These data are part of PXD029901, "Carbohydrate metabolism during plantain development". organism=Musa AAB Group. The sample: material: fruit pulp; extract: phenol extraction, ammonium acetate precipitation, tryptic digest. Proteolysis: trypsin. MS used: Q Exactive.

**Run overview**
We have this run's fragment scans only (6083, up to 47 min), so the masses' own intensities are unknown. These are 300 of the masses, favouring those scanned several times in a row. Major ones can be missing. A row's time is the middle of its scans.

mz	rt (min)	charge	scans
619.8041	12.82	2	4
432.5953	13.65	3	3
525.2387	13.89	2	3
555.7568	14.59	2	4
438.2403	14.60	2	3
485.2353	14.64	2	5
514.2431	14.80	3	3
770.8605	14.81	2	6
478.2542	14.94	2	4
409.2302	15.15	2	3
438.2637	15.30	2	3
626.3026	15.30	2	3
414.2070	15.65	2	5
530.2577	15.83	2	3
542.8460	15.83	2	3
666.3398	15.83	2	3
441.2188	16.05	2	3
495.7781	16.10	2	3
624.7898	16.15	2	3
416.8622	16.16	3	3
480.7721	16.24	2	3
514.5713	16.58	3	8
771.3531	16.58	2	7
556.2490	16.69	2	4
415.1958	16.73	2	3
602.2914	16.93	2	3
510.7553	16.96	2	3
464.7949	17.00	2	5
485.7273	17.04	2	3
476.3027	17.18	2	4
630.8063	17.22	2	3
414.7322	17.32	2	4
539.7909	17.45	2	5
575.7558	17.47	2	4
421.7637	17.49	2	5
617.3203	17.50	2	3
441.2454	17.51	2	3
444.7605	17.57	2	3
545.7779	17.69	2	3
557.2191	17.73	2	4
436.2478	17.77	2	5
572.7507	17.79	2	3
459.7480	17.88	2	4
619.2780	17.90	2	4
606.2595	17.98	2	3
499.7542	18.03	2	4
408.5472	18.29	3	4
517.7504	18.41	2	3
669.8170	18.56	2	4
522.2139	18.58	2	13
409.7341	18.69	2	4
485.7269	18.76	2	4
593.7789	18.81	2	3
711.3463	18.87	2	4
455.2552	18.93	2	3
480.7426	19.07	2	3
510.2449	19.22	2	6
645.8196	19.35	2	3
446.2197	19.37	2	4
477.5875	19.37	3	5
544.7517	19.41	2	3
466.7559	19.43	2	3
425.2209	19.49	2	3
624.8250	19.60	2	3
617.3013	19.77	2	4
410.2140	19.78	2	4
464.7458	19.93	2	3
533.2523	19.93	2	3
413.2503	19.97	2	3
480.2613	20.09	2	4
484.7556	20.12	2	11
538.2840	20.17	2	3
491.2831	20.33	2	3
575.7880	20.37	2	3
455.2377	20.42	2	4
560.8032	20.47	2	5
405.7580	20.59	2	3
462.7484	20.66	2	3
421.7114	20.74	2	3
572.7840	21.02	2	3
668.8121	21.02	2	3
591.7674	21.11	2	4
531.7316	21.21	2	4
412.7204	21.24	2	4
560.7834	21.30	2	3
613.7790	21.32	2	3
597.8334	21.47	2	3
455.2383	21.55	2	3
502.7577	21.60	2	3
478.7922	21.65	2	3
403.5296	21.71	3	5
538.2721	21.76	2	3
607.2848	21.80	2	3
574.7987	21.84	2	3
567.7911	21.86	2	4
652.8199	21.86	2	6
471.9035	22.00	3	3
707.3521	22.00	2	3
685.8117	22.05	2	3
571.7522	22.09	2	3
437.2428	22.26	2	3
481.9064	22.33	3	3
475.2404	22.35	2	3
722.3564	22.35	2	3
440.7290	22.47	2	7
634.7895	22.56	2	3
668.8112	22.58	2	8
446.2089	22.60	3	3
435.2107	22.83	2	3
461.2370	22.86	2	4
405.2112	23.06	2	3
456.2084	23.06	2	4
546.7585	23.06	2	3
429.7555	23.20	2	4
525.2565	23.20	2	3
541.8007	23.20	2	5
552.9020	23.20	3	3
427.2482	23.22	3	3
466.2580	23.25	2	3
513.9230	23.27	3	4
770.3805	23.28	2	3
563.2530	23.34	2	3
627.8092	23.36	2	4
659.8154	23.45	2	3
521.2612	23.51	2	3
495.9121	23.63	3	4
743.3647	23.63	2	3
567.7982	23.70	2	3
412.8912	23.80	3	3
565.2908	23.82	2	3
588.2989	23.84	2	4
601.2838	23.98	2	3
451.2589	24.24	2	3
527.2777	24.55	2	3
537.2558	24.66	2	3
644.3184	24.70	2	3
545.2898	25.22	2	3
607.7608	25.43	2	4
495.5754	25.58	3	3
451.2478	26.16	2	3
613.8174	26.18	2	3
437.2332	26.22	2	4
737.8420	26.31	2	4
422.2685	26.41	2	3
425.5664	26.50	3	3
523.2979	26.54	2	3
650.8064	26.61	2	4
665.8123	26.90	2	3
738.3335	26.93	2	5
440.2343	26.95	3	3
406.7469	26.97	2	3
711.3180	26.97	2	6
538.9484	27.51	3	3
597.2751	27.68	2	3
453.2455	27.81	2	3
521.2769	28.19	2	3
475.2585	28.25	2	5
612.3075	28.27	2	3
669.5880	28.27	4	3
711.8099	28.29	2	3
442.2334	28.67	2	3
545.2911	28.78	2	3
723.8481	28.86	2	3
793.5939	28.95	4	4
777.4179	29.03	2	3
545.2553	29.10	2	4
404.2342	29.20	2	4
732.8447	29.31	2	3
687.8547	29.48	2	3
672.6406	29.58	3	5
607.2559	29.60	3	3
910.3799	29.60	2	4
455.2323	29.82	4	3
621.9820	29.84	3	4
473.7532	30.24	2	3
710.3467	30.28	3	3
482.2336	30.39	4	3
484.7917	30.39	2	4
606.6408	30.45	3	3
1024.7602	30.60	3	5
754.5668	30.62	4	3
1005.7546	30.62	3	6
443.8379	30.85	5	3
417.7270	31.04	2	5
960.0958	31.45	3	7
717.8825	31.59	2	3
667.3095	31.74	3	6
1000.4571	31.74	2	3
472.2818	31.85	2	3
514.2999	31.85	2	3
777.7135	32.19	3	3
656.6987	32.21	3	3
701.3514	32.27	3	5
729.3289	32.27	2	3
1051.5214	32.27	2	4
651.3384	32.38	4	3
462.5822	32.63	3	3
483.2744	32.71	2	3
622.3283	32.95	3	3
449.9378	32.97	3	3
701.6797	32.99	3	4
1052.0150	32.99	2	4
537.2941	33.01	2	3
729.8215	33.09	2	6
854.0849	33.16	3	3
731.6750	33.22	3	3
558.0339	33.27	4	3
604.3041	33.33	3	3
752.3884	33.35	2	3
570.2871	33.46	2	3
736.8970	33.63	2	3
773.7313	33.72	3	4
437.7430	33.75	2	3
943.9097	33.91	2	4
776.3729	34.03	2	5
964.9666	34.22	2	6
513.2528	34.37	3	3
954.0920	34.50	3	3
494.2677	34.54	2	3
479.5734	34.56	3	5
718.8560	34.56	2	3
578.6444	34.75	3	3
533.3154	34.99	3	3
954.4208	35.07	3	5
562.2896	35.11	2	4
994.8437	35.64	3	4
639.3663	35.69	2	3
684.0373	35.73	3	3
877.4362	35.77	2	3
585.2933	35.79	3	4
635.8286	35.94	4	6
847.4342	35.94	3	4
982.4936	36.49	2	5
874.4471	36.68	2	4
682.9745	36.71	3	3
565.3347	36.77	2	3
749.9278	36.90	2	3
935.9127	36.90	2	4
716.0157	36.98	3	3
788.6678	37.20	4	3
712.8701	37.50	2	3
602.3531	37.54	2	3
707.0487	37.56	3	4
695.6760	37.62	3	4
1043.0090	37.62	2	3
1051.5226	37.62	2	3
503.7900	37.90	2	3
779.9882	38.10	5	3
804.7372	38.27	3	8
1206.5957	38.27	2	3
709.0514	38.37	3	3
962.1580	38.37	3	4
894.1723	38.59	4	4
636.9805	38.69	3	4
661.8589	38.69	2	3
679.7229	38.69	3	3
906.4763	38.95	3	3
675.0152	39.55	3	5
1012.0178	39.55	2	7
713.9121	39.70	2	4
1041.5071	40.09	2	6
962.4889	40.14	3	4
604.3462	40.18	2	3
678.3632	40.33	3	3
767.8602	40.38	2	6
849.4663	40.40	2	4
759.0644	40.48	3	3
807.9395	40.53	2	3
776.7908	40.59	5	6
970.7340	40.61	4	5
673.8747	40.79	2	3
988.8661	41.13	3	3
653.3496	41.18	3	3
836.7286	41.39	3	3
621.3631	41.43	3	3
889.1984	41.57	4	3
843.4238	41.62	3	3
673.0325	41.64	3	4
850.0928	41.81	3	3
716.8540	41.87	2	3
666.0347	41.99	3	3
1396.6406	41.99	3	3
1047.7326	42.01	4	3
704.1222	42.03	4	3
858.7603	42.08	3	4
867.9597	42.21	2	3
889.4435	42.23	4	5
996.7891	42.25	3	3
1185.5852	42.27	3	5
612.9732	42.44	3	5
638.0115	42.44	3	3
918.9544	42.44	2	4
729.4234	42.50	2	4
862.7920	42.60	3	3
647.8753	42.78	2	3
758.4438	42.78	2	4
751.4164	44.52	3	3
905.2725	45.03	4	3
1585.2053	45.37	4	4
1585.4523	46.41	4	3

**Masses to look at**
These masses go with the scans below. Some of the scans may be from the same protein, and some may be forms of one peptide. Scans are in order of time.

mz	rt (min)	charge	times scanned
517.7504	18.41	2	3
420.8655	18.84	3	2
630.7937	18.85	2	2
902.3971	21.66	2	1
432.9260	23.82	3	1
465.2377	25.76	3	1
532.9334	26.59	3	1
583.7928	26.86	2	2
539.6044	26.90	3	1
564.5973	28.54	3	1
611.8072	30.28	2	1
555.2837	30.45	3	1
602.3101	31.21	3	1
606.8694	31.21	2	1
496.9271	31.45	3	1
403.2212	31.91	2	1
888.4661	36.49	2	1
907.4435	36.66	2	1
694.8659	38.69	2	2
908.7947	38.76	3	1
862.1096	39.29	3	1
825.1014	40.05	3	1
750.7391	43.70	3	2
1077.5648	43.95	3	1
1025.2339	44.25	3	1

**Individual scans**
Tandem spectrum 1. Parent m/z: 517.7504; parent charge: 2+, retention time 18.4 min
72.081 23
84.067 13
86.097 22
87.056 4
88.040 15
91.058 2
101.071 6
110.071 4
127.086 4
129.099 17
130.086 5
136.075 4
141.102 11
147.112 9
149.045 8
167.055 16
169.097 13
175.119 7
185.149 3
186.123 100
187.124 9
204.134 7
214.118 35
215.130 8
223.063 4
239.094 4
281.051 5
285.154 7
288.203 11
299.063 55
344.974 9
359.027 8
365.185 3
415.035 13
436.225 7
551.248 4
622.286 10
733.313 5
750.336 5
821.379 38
Leading candidate: NVAQADASMK (near certain)
From: D-3-phosphoglycerate dehydrogenase (GSMUA_310450.1, A0A804KTL0, Musa acuminata)
What each peak is: Imm-V at 72.081; a1 at 87.056; Imm-D at 88.040; Imm-Q at 101.071; y1-NH3 at 130.086; y1 at 147.112; a2 at 186.123; b2 at 214.118; b3 at 285.154; y3 at 365.185; y4 at 436.225; y5 at 551.248; y6 at 622.286; y7-NH3 at 733.313; y7 at 750.336; y8 at 821.379

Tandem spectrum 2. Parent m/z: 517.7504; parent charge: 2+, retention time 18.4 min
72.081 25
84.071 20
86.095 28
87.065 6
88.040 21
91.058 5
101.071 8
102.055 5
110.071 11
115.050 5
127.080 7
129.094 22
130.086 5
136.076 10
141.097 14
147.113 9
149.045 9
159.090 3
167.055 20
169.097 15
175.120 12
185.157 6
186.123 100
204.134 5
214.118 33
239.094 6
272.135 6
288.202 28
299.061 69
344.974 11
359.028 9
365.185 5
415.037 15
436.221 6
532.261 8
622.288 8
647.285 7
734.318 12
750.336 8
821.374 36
The same precursor as scan 1 and at about the same time. Recurring here: that scan's b2, y1, y3, y4, y6, y7 and y8.
Leading candidate: NVAQADASMK (near certain)
From: D-3-phosphoglycerate dehydrogenase (GSMUA_310450.1, A0A804KTL0, Musa acuminata)
What each peak is: Imm-V at 72.081; Imm-D at 88.040; Imm-Q at 101.071; y1-NH3 at 130.086; y1 at 147.113; a2 at 186.123; b2 at 214.118; y3 at 365.185; y4 at 436.221; y6 at 622.288; y7 at 750.336; y8 at 821.374

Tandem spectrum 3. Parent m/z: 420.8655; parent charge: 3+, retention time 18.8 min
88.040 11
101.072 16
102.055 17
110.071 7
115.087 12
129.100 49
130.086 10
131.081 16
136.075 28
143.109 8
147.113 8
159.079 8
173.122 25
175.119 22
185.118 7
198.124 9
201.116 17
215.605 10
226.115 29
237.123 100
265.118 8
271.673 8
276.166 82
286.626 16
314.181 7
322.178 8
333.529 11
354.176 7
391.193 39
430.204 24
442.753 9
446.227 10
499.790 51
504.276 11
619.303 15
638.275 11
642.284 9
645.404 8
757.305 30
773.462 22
Leading candidate: SARDPDDLDTR (near certain)
From: D-3-phosphoglycerate dehydrogenase (GSMUA_310450.1, A0A804KTL0, Musa acuminata)
What each peak is: Imm-D at 88.040; a2 at 131.081; y1 at 175.119; b4++ at 215.605; y2 at 276.166; y3 at 391.193; b4 at 430.204; y4 at 504.276; y5 at 619.303; b6 at 642.284; b7 at 757.305

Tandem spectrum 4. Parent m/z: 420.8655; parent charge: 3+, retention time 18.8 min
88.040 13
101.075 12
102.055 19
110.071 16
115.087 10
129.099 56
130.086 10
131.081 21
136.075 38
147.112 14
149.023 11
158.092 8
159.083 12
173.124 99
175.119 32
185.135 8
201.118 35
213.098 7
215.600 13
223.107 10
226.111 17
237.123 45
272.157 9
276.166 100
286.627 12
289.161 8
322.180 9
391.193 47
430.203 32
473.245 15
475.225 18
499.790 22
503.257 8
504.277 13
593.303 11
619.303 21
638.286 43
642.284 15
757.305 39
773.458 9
The same precursor as scan 3 and at about the same time. Shared peaks include that scan's b4, b6, b7, y1, y2, y3, y4 and y5.
Leading candidate: SARDPDDLDTR (near certain)
From: D-3-phosphoglycerate dehydrogenase (GSMUA_310450.1, A0A804KTL0, Musa acuminata)
What each peak is: Imm-D at 88.040; a2 at 131.081; b3++ at 158.092; y1 at 175.119; y2 at 276.166; y3 at 391.193; b4 at 430.203; y4 at 504.277; y5 at 619.303; b6 at 642.284; b7 at 757.305

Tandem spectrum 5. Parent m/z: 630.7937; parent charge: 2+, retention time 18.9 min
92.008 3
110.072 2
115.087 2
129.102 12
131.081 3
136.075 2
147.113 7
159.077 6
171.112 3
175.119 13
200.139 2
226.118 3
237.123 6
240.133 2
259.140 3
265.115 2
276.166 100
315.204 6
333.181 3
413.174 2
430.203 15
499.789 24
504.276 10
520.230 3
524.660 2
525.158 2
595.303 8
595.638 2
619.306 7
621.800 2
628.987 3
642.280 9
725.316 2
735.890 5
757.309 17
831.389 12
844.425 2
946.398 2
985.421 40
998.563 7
Same neutral mass as scan 3, in a different charge state and at about the same time. Recurring here: scan 3's b4, b6, b7, y1, y2, y4 and y5.
Leading candidate: SARDPDDLDTR (near certain)
From: D-3-phosphoglycerate dehydrogenase (GSMUA_310450.1, A0A804KTL0, Musa acuminata)
What each peak is: a2 at 131.081; b2 at 159.077; y1 at 175.119; y2-NH3 at 259.140; y2 at 276.166; b4-NH3 at 413.174; b4 at 430.203; y4 at 504.276; y5 at 619.306; b6 at 642.280; b7 at 757.309; y7 at 831.389; y8 at 946.398; b9 at 985.421

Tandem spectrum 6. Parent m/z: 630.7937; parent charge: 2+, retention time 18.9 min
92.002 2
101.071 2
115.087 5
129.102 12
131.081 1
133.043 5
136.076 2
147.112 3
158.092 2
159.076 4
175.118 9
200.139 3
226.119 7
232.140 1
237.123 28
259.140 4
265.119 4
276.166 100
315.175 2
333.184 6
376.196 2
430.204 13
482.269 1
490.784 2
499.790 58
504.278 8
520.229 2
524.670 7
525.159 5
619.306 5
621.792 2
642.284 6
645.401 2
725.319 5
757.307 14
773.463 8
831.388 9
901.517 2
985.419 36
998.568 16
Same precursor as scan 5 and at about the same time. Shared peaks include that scan's b6, b7, b9, y1, y2, y4, y5 and y7.
Leading candidate: SARDPDDLDTR (near certain)
From: D-3-phosphoglycerate dehydrogenase (GSMUA_310450.1, A0A804KTL0, Musa acuminata)
What each peak is: a2 at 131.081; y1-NH3 at 158.092; b2 at 159.076; y1 at 175.118; y2-NH3 at 259.140; y2 at 276.166; b3 at 315.175; b4 at 430.204; y4 at 504.278; y5 at 619.306; prec-H2O++ at 621.792; b6 at 642.284; b7 at 757.307; y7 at 831.388; b9 at 985.419

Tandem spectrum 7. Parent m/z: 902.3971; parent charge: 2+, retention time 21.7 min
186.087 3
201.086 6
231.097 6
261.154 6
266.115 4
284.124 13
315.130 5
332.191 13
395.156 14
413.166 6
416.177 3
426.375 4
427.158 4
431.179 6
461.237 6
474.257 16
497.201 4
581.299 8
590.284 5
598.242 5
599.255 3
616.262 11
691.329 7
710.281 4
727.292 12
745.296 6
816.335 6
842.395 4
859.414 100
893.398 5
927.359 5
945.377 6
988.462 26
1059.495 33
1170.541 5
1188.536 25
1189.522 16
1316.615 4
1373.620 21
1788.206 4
Leading candidate: EATEGQEAEPATEEANK (near certain)
From: 40S ribosomal protein S8 (GSMUA_225400.1, A0A804KGU8, Musa acuminata)
What each peak is: internal GQ at 186.087; b2 at 201.086; internal TE at 231.097; y2 at 261.154; b3-H2O at 284.124; internal EGQ at 315.130; y3 at 332.191; b4-H2O at 413.166; internal TEGQ at 416.177; b4 at 431.179; y4 at 461.237; y5 at 590.284; b6-H2O at 598.242; b6 at 616.262; y6 at 691.329; b7-H2O at 727.292; b7 at 745.296; b8 at 816.335; y8-NH3 at 842.395; y8 at 859.414; prec-H2O++ at 893.398; b9-H2O at 927.359; b9 at 945.377; y9 at 988.462; y10 at 1059.495; y11-H2O at 1170.541; y11 at 1188.536; y12 at 1316.615; y13 at 1373.620

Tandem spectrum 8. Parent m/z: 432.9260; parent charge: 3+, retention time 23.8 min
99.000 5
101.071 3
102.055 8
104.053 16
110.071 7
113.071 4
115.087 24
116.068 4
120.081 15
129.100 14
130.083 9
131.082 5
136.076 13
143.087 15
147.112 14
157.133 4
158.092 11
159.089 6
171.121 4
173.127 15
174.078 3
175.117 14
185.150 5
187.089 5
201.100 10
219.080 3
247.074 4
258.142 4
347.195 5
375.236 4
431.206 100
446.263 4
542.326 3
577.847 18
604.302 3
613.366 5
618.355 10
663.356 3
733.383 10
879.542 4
Leading candidate: AAAARPTVLVAEK (near certain)
From: D-3-phosphoglycerate dehydrogenase (GSMUA_310450.1, A0A804KTL0, Musa acuminata)
What each peak is: Imm-E at 102.055; a2 at 115.087; y1 at 147.112; y2-H2O at 258.142; y3 at 347.195; y4 at 446.263; y10++ at 542.326; y11++ at 577.847; y12++ at 613.366

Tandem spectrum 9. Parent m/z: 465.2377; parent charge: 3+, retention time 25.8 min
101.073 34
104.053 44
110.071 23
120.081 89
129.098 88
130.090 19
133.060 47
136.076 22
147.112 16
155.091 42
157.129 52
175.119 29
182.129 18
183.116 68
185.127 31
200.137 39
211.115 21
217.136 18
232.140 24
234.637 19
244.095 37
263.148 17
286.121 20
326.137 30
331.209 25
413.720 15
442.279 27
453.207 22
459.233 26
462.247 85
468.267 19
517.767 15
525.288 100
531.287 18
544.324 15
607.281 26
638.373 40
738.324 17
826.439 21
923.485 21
Leading candidate: QVDQPGMIGHVGR (near certain)
From: D-3-phosphoglycerate dehydrogenase (GSMUA_310450.1, A0A804KTL0, Musa acuminata)
What each peak is: a1 at 101.073; Imm-M at 104.053; Imm-H at 110.071; y1 at 175.119; a2 at 200.137; y2 at 232.140; y4++ at 234.637; y5++ at 263.148; internal PGM at 286.121; b3-NH3 at 326.137; y3 at 331.209; y8++ at 413.720; b4-H2O at 453.207; prec-H2O+++ at 459.233; y9++ at 462.247; y4 at 468.267; y10-NH3++ at 517.767; y5 at 525.288; b6-H2O at 607.281; y6 at 638.373; b7-H2O at 738.324; y8 at 826.439; y9 at 923.485

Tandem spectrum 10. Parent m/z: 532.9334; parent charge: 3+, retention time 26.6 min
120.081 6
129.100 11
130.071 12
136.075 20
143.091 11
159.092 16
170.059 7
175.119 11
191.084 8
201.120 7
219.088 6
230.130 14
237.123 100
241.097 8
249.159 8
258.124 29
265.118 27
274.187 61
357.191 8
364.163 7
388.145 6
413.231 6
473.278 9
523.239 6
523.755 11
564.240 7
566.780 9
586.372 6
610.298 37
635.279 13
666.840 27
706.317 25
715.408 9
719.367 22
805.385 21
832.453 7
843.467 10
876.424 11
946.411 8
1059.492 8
Leading candidate: TYISGDQISKDDVR (near certain)
From: (wild Malaysian banana) hypothetical protein (GSMUA_06340.1, A0A804L9C4, Musa acuminata)
What each peak is: Imm-Y at 136.075; y1 at 175.119; a2 at 237.123; b2 at 265.118; y2 at 274.187; internal SGDQ at 388.145; y10++ at 566.780; y11++ at 610.298; y12++ at 666.840; y6 at 719.367; y7 at 832.453

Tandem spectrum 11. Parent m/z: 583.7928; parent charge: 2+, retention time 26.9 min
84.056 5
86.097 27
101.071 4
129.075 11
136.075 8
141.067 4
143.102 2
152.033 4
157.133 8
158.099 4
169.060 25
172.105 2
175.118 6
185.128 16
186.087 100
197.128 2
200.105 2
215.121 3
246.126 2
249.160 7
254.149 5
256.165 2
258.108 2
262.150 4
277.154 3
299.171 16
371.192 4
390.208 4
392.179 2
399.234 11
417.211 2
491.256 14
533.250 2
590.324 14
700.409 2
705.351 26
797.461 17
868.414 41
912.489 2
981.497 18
Leading candidate: GQIYDVTQSR (near certain)
From: (wild Malaysian banana) hypothetical protein (GSMUA_21480.1, A0A804L3Z2, Musa acuminata)
What each peak is: Imm-L/I at 86.097; Imm-Q at 101.071; Imm-Y at 136.075; b2-NH3 at 169.060; y1 at 175.118; b2 at 186.087; internal IY-CO at 249.160; y2 at 262.150; internal IY at 277.154; b3 at 299.171; y3 at 390.208; internal IYD at 392.179; y4 at 491.256; y5 at 590.324; y6 at 705.351; y7 at 868.414; y8 at 981.497
Further peaks fit a co-eluting peptide: IAADPGGNVVVR, 2+, precursor 584.33. Ions: b2 at 185.128; b3 at 256.165; b4 at 371.192; y7 at 700.409; y8 at 797.461; y9 at 912.489

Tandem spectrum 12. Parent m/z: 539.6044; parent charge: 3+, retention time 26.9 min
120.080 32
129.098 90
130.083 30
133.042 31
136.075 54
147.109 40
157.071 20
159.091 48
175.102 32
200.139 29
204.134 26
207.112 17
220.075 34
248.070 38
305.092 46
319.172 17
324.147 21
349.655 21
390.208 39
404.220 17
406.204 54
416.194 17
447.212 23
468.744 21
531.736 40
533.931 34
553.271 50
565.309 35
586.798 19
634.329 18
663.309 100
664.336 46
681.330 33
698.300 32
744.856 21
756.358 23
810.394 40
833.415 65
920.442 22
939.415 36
Leading candidate: KLDAHIEEQFSSGR (near certain)
From: 40S ribosomal protein S8 (GSMUA_225400.1, A0A804KGU8, Musa acuminata)
What each peak is: Imm-F at 120.080; y3 at 319.172; b7++ at 404.220; y4 at 406.204; b8++ at 468.744; prec-NH3+++ at 533.931; y5 at 553.271; b5 at 565.309; y6 at 681.330; y13++ at 744.856; y8 at 939.415

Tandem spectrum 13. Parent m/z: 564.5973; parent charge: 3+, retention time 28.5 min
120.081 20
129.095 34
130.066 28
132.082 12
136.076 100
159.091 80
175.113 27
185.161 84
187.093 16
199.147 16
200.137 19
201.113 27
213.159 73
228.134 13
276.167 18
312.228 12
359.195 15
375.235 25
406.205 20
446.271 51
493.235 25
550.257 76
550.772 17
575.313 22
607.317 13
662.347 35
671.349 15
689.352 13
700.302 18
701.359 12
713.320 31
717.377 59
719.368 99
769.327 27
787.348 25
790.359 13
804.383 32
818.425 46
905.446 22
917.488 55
Leading candidate: LDHGNYSWGSEAVTR (near certain)
From: 40S ribosomal protein S8 (GSMUA_225400.1, A0A804KGU8, Musa acuminata)
What each peak is: Imm-Y at 136.076; Imm-W at 159.091; y2 at 276.167; y3 at 375.235; y4 at 446.271; y5 at 575.313; y6 at 662.347; b6 at 700.302; y7-H2O at 701.359; y7 at 719.368; b7-H2O at 769.327; y8 at 905.446

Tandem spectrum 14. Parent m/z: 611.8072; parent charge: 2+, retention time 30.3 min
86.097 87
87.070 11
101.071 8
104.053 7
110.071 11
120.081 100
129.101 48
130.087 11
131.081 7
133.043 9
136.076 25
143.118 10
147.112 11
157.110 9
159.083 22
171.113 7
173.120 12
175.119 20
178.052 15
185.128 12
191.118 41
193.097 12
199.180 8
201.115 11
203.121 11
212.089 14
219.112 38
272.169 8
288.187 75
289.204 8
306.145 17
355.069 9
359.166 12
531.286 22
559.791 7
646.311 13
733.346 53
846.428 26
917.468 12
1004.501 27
Leading candidate: FASALSDAGDIR (near certain)
From: D-3-phosphoglycerate dehydrogenase (GSMUA_310450.1, A0A804KTL0, Musa acuminata)
What each peak is: Imm-L/I at 86.097; Imm-F at 120.081; y1-H2O at 157.110; y1 at 175.119; internal AL at 185.128; a2 at 191.118; b2 at 219.112; b3 at 306.145; b4-H2O at 359.166; y5 at 531.286; y6 at 646.311; y7 at 733.346; y8 at 846.428; y9 at 917.468; y10 at 1004.501

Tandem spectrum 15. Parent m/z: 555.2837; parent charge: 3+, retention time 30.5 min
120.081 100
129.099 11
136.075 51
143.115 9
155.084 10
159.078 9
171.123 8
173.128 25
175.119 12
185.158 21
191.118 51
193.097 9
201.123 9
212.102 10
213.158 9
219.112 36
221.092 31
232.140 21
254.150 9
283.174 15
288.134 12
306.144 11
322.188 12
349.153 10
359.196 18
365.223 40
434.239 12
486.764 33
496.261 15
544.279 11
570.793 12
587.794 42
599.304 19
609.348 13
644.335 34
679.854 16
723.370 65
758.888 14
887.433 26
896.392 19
Relative to scan 14, the neutral mass is about 441.23 Da heavier. Shared peaks include that scan's b2, b3 and y1.
Leading candidate: FASALSDAGDIRVEGR (near certain)
From: D-3-phosphoglycerate dehydrogenase (GSMUA_310450.1, A0A804KTL0, Musa acuminata)
What each peak is: Imm-F at 120.081; internal AS at 159.078; internal LS-CO at 173.128; y1 at 175.119; a2 at 191.118; internal LS at 201.123; b2 at 219.112; y2 at 232.140; b3-H2O at 288.134; b3 at 306.144; y6++ at 365.223; y9++ at 486.764; y10++ at 544.279; y11++ at 587.794; y12++ at 644.335; y13++ at 679.854; y14++ at 723.370; y15++ at 758.888

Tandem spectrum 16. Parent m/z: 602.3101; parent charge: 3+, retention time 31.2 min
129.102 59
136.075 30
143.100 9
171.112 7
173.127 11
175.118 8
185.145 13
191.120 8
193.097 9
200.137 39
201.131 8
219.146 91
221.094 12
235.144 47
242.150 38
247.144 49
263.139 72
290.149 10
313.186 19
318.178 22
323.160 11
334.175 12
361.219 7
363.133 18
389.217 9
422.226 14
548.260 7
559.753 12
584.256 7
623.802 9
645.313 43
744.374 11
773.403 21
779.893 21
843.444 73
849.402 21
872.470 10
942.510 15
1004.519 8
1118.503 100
Leading candidate: VFAAVAKPGDGFPNVC[+57.0215]R (near certain)
From: (wild Malaysian banana) hypothetical protein (GSMUA_06340.1, A0A804L9C4, Musa acuminata)
What each peak is: internal AV at 171.112; y1 at 175.118; internal AK at 200.137; a2 at 219.146; internal AAV at 242.150; b2 at 247.144; internal FAA at 290.149; internal AAVA at 313.186; b3 at 318.178; y5++ at 323.160; b4 at 389.217; y4 at 548.260; y10++ at 559.753; y11++ at 623.802; y5 at 645.313; y14++ at 744.374; y15++ at 779.893; y7 at 849.402; y10 at 1118.503

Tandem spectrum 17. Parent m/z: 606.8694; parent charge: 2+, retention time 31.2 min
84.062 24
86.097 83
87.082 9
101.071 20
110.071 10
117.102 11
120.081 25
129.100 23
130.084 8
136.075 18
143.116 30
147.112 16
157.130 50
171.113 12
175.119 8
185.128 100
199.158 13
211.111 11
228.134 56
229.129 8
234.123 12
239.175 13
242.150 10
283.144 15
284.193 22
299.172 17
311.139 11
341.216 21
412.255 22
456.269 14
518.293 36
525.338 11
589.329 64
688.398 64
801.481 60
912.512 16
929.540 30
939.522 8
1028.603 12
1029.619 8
Leading candidate: LAVQLVAGGSGIK (near certain)
From: D-3-phosphoglycerate dehydrogenase (GSMUA_310450.1, A0A804KTL0, Musa acuminata)
What each peak is: Imm-L/I at 86.097; Imm-Q at 101.071; y1 at 147.112; internal AV at 171.113; b2 at 185.128; internal VQ at 228.134; internal QL at 242.150; b3 at 284.193; internal AVQ at 299.172; internal VQL at 341.216; b4 at 412.255; y10-H2O++ at 456.269; y6 at 518.293; b5 at 525.338; y7 at 589.329; y8 at 688.398; y9 at 801.481; y10-NH3 at 912.512; y10 at 929.540; y11 at 1028.603

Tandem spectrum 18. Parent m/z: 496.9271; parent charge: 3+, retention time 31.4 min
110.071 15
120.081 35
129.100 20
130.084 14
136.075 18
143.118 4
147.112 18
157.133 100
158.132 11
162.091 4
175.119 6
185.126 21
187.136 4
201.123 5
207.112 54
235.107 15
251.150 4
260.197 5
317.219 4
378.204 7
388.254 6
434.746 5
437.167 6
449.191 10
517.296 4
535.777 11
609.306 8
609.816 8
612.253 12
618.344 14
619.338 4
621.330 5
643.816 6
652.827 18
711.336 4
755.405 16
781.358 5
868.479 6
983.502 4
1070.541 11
Leading candidate: AISFSDLHTEAGLK (near certain)
From: (wild Malaysian banana) hypothetical protein (GSMUA_06340.1, A0A804L9C4, Musa acuminata)
What each peak is: Imm-H at 110.071; Imm-F at 120.081; y1-H2O at 129.100; y1-NH3 at 130.084; y1 at 147.112; a2 at 157.133; b2 at 185.126; internal IS at 201.123; internal SF-CO at 207.112; internal SF at 235.107; internal LH at 251.150; y2 at 260.197; y3 at 317.219; y7++ at 378.204; y4 at 388.254; y8++ at 434.746; internal SFSD at 437.167; y5 at 517.296; y10++ at 535.777; y11++ at 609.306; y6 at 618.344; y12-H2O++ at 643.816; y12++ at 652.827; y7 at 755.405; y8 at 868.479; y9 at 983.502; y10 at 1070.541

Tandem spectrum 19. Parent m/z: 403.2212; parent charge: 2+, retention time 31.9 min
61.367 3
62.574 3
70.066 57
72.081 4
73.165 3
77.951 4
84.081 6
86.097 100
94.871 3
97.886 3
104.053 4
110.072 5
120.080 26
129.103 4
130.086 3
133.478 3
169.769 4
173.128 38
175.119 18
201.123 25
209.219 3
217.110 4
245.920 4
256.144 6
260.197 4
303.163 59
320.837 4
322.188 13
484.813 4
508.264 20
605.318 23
Leading candidate: unidentified

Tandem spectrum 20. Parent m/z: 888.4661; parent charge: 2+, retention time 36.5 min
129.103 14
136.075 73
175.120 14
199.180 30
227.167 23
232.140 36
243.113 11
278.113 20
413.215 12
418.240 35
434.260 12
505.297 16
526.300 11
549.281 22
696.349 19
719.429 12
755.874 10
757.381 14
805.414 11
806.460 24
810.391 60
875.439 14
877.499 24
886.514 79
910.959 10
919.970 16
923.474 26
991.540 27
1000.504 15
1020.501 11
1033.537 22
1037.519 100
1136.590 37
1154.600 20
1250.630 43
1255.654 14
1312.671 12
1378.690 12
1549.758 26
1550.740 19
Leading candidate: ILGNQNVNINFMSVGR (near certain)
From: D-3-phosphoglycerate dehydrogenase (GSMUA_310450.1, A0A804KTL0, Musa acuminata)
What each peak is: y1 at 175.120; a2 at 199.180; y2 at 232.140; internal LGNQ at 413.215; y4 at 418.240; b5 at 526.300; y5 at 549.281; y6 at 696.349; y7 at 810.391; y8 at 923.474; y9-NH3 at 1020.501; y9 at 1037.519; y10 at 1136.590; y11 at 1250.630; y12 at 1378.690; y14 at 1549.758

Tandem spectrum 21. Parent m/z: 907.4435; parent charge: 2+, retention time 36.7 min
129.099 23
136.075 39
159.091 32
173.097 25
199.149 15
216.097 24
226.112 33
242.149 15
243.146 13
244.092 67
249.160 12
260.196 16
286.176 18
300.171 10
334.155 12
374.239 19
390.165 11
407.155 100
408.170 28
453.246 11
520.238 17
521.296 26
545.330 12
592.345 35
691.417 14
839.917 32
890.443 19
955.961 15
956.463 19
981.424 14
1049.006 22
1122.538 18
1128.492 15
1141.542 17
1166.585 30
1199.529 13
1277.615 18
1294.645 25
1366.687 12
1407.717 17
Leading candidate: NEYIQSC[+57.0215]DIVAFNKI (near certain)
From: (wild Malaysian banana) hypothetical protein (GSMUA_06340.1, A0A804L9C4, Musa acuminata)
What each peak is: Imm-Y at 136.075; a2 at 216.097; internal IQ at 242.149; internal NK at 243.146; b2 at 244.092; y2 at 260.196; y3 at 374.239; b3 at 407.155; b4 at 520.238; y5 at 592.345; y6 at 691.417; y10 at 1166.585; y11-NH3 at 1277.615; y11 at 1294.645; y12 at 1407.717

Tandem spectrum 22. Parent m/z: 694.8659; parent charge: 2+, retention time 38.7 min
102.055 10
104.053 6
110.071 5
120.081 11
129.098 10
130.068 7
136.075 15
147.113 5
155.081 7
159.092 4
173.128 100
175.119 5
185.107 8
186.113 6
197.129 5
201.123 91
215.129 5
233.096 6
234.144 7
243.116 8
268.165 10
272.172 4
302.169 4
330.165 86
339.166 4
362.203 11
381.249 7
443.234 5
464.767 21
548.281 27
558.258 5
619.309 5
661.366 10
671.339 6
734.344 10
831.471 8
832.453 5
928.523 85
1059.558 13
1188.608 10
Leading candidate: SLEMPGLLWGASK (near certain)
From: (wild Malaysian banana) hypothetical protein (GSMUA_06340.1, A0A804L9C4, Musa acuminata)
What each peak is: Imm-E at 102.055; Imm-M at 104.053; y1 at 147.113; internal PG at 155.081; Imm-W at 159.092; a2 at 173.128; b2 at 201.123; y2 at 234.144; internal PGL at 268.165; a3 at 302.169; b3 at 330.165; y4 at 362.203; internal PGLL at 381.249; y9++ at 464.767; y5 at 548.281; b5 at 558.258; y6 at 661.366; y8 at 831.471; y9 at 928.523; y10 at 1059.558; y11 at 1188.608

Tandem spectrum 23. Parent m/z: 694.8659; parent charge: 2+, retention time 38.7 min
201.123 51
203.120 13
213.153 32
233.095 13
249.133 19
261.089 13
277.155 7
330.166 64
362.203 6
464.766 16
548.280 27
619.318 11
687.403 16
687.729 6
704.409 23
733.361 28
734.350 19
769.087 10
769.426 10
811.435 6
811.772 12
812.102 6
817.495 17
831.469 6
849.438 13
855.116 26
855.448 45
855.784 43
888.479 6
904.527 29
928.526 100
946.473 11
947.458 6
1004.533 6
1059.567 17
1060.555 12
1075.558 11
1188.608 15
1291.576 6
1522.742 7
The same precursor as scan 22 and at about the same time. Shared peaks include scan 22's b3, y4, y5, y8, y9, y9++, y10 and y11.
Leading candidate: SLEMPGLLWGASK (near certain)
From: (wild Malaysian banana) hypothetical protein (GSMUA_06340.1, A0A804L9C4, Musa acuminata)
What each peak is: b2 at 201.123; b3 at 330.166; y4 at 362.203; y9++ at 464.766; y5 at 548.280; y8 at 831.469; y9 at 928.526; y10 at 1059.567; y11 at 1188.608

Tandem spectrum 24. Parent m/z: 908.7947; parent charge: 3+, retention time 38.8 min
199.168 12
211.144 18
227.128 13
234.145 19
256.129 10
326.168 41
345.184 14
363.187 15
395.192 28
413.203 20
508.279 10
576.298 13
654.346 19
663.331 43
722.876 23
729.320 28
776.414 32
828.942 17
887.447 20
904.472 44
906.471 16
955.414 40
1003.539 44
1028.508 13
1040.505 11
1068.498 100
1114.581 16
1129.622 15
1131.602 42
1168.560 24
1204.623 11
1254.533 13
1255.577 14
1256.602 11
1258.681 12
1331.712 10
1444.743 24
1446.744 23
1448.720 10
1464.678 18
Leading candidate: IFHDDTPEIPLDSIQVQLSNVESK (near certain)
From: D-3-phosphoglycerate dehydrogenase (GSMUA_310450.1, A0A804KTL0, Musa acuminata)
What each peak is: internal IP at 211.144; y2 at 234.145; internal PLD at 326.168; y3 at 363.187; internal PLDS at 413.203; y5 at 576.298; internal PLDSIQ at 654.346; y6 at 663.331; b6 at 729.320; y7 at 776.414; y15++ at 828.942; y8-NH3 at 887.447; y8 at 904.472; b8 at 955.414; y9 at 1003.539; a9 at 1040.505; b9 at 1068.498; y10-NH3 at 1114.581; y10 at 1131.602; y12 at 1331.712; y13 at 1446.744

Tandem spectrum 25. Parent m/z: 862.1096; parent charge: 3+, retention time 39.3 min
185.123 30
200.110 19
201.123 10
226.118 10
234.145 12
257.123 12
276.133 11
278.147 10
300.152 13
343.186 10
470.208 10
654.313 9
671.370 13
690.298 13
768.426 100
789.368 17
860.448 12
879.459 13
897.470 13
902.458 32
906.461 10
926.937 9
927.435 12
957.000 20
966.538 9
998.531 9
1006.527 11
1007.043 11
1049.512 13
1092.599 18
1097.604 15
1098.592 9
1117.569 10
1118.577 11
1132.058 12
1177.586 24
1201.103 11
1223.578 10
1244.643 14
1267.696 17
Leading candidate: ALDDGTVAQAALDVFTVEPPPKDSK (very likely)
From: D-3-phosphoglycerate dehydrogenase (GSMUA_310450.1, A0A804KTL0, Musa acuminata)
What each peak is: internal TV at 201.123; y2 at 234.145; b3 at 300.152; b7-H2O at 654.313; y6 at 671.370; y7 at 768.426; y8-H2O at 879.459; y8 at 897.470; y18++ at 957.000; y19++ at 1006.527; y10 at 1097.604; b22++ at 1118.577; b13-H2O at 1223.578; y11 at 1244.643
Further peaks fit a co-eluting peptide: FRC[+57.0215]PEVLFQPSLIGMEAAGIHETTYNSIMK, 4+, precursor 860.68. Ions: b5 at 690.298; b6 at 789.368; b7 at 902.458; b9 at 1177.586

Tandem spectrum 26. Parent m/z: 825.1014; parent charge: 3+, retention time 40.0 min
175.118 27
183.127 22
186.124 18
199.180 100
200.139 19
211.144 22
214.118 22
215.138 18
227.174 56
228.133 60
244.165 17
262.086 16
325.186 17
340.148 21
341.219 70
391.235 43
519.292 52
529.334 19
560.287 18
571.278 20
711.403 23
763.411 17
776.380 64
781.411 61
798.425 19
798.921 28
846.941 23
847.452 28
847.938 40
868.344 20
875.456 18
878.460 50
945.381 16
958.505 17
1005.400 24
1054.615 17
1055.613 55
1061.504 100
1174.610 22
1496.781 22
Leading candidate: QEVVDPLPPPVQLGEVTEEELR (likely) or QVEVDPLPPPVQLGEVTEEELR (long shot)
The evidence is split between these peptides.
What each peak is under the best match: y1 at 175.118; internal PVQ at 325.186; b3-NH3 at 340.148; internal VQL at 341.219; internal PPPV at 391.235; internal PPPVQ at 519.292; b5 at 571.278; b7-H2O at 763.411; y6 at 776.380; b7 at 781.411; y14++ at 798.425; y14++ isotope at 798.921; y15++ at 846.941; y7 at 875.456; b8 at 878.460; b9-NH3 at 958.505; y9 at 1061.504; y10 at 1174.610

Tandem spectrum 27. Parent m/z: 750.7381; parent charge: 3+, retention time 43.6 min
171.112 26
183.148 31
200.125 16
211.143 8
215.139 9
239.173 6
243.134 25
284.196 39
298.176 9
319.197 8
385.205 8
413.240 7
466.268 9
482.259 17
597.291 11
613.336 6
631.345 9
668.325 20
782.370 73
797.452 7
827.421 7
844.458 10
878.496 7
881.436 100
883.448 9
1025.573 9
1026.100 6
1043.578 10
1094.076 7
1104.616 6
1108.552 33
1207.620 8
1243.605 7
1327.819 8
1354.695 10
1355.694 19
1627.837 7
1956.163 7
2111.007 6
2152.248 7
Leading candidate: GIIEPISSVFVNIVNADYTAK (near certain)
From: D-3-phosphoglycerate dehydrogenase (GSMUA_310450.1, A0A804KTL0, Musa acuminata)
What each peak is: b2 at 171.112; internal PI-CO at 183.148; internal PI at 211.143; internal IE-CO at 215.139; internal IE at 243.134; b3 at 284.196; internal PIS at 298.176; y3 at 319.197; internal PISS at 385.205; b4 at 413.240; y4 at 482.259; y5 at 597.291; internal PISSVF at 631.345; y6 at 668.325; y7 at 782.370; b8 at 797.452; b9-H2O at 878.496; y8 at 881.436; b10-H2O at 1025.573; b10 at 1043.578; y10 at 1108.552; y11 at 1207.620; y12 at 1354.695; y15 at 1627.837

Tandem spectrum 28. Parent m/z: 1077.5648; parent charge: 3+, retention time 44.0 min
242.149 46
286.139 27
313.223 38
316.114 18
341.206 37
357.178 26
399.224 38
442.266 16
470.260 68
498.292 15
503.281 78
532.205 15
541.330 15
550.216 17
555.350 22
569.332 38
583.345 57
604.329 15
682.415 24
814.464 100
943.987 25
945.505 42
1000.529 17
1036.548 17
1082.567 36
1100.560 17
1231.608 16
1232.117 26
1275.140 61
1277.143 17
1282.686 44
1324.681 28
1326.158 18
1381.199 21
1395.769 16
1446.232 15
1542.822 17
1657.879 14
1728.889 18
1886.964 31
Leading candidate: AIGVELVSFDEAISAADFISLHMPLTPSTAK (near certain)
From: D-3-phosphoglycerate dehydrogenase (GSMUA_310450.1, A0A804KTL0, Musa acuminata)
What each peak is: b3 at 242.149; internal GVE at 286.139; internal DEA at 316.114; internal PSTA at 357.178; y8-NH3++ at 399.224; a5 at 442.266; b5 at 470.260; y5 at 503.281; a6 at 555.350; b6 at 583.345; y6 at 604.329; b7 at 682.415; y8 at 814.464; y18++ at 943.987; y9 at 945.505; y19++ at 1000.529; y10 at 1082.567; y21++ at 1100.560; b12 at 1231.608; y24++ at 1275.140; y12 at 1282.686; y25++ at 1324.681; y26++ at 1381.199; y13 at 1395.769; y14 at 1542.822; y15 at 1657.879; y16 at 1728.889; y18 at 1886.964

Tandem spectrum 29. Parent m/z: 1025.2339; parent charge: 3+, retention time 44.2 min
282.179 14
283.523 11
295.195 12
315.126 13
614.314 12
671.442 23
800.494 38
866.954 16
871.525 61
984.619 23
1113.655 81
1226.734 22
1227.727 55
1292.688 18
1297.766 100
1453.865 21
Leading candidate: VTVTPHLGASTVEAQEGVAIEIAEAVIGALK (very likely)
From: D-3-phosphoglycerate dehydrogenase (GSMUA_310450.1, A0A804KTL0, Musa acuminata)
What each peak is: b3-H2O at 282.179; y7 at 671.442; y8 at 800.494; y9 at 871.525; y10 at 984.619; y11 at 1113.655; y12 at 1226.734; b13 at 1292.688; y13 at 1297.766; y15 at 1453.865

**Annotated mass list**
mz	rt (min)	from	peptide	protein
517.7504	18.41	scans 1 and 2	NVAQADASMK	D-3-phosphoglycerate dehydrogenase (A0A804KTL0)
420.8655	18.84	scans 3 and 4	SARDPDDLDTR	D-3-phosphoglycerate dehydrogenase (A0A804KTL0)
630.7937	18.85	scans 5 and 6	SARDPDDLDTR	D-3-phosphoglycerate dehydrogenase (A0A804KTL0)
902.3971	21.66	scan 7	EATEGQEAEPATEEANK	40S ribosomal protein S8 (A0A804KGU8)
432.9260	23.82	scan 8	AAAARPTVLVAEK	D-3-phosphoglycerate dehydrogenase (A0A804KTL0)
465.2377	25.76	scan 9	QVDQPGMIGHVGR	D-3-phosphoglycerate dehydrogenase (A0A804KTL0)
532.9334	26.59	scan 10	TYISGDQISKDDVR	(wild Malaysian banana) hypothetical protein (A0A804L9C4)
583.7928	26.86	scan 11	GQIYDVTQSR	(wild Malaysian banana) hypothetical protein (A0A804L3Z2)
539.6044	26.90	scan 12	KLDAHIEEQFSSGR	40S ribosomal protein S8 (A0A804KGU8)
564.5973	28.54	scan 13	LDHGNYSWGSEAVTR	40S ribosomal protein S8 (A0A804KGU8)
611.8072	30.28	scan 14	FASALSDAGDIR	D-3-phosphoglycerate dehydrogenase (A0A804KTL0)
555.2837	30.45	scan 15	FASALSDAGDIRVEGR	D-3-phosphoglycerate dehydrogenase (A0A804KTL0)
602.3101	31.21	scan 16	VFAAVAKPGDGFPNVC[+57.0215]R	(wild Malaysian banana) hypothetical protein (A0A804L9C4)
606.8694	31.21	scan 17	LAVQLVAGGSGIK	D-3-phosphoglycerate dehydrogenase (A0A804KTL0)
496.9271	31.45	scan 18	AISFSDLHTEAGLK	(wild Malaysian banana) hypothetical protein (A0A804L9C4)
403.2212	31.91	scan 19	unassigned	-
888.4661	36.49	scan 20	ILGNQNVNINFMSVGR	D-3-phosphoglycerate dehydrogenase (A0A804KTL0)
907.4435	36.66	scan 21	NEYIQSC[+57.0215]DIVAFNKI	(wild Malaysian banana) hypothetical protein (A0A804L9C4)
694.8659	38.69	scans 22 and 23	SLEMPGLLWGASK	(wild Malaysian banana) hypothetical protein (A0A804L9C4)
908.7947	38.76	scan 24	IFHDDTPEIPLDSIQVQLSNVESK	D-3-phosphoglycerate dehydrogenase (A0A804KTL0)
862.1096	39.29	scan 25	ALDDGTVAQAALDVFTVEPPPKDSK	D-3-phosphoglycerate dehydrogenase (A0A804KTL0)
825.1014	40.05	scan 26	QEVVDPLPPPVQLGEVTEEELR (uncertain)	-
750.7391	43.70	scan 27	GIIEPISSVFVNIVNADYTAK	D-3-phosphoglycerate dehydrogenase (A0A804KTL0)
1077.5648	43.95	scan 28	AIGVELVSFDEAISAADFISLHMPLTPSTAK	D-3-phosphoglycerate dehydrogenase (A0A804KTL0)
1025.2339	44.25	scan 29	VTVTPHLGASTVEAQEGVAIEIAEAVIGALK	D-3-phosphoglycerate dehydrogenase (A0A804KTL0)

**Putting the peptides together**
- Scans 1, 2, 3, 4, 5, 6, 8, 9, 14, 15, 17, 20, 24, 25, 27, 28 and 29: 13 peptides of D-3-phosphoglycerate dehydrogenase (GSMUA_310450.1, A0A804KTL0, Musa acuminata). These scans cover residues 70-82, 188-197, 253-283, 316-340, 347-377, 411-423, 431-441, 450-470, 481-520 and 549-577 of its 616 residues.
- Scans 7, 12 and 13: 3 peptides of 40S ribosomal protein S8 (GSMUA_225400.1, A0A804KGU8, Musa acuminata). These scans cover residues 61-75, 134-150 and 166-179 of its 223 residues.
- Scans 10, 16, 18, 21, 22 and 23: 5 peptides of (wild Malaysian banana) hypothetical protein (GSMUA_06340.1, A0A804L9C4, Musa acuminata). These scans cover residues 2-15, 25-55, 159-171 and 209-223 of its 223 residues.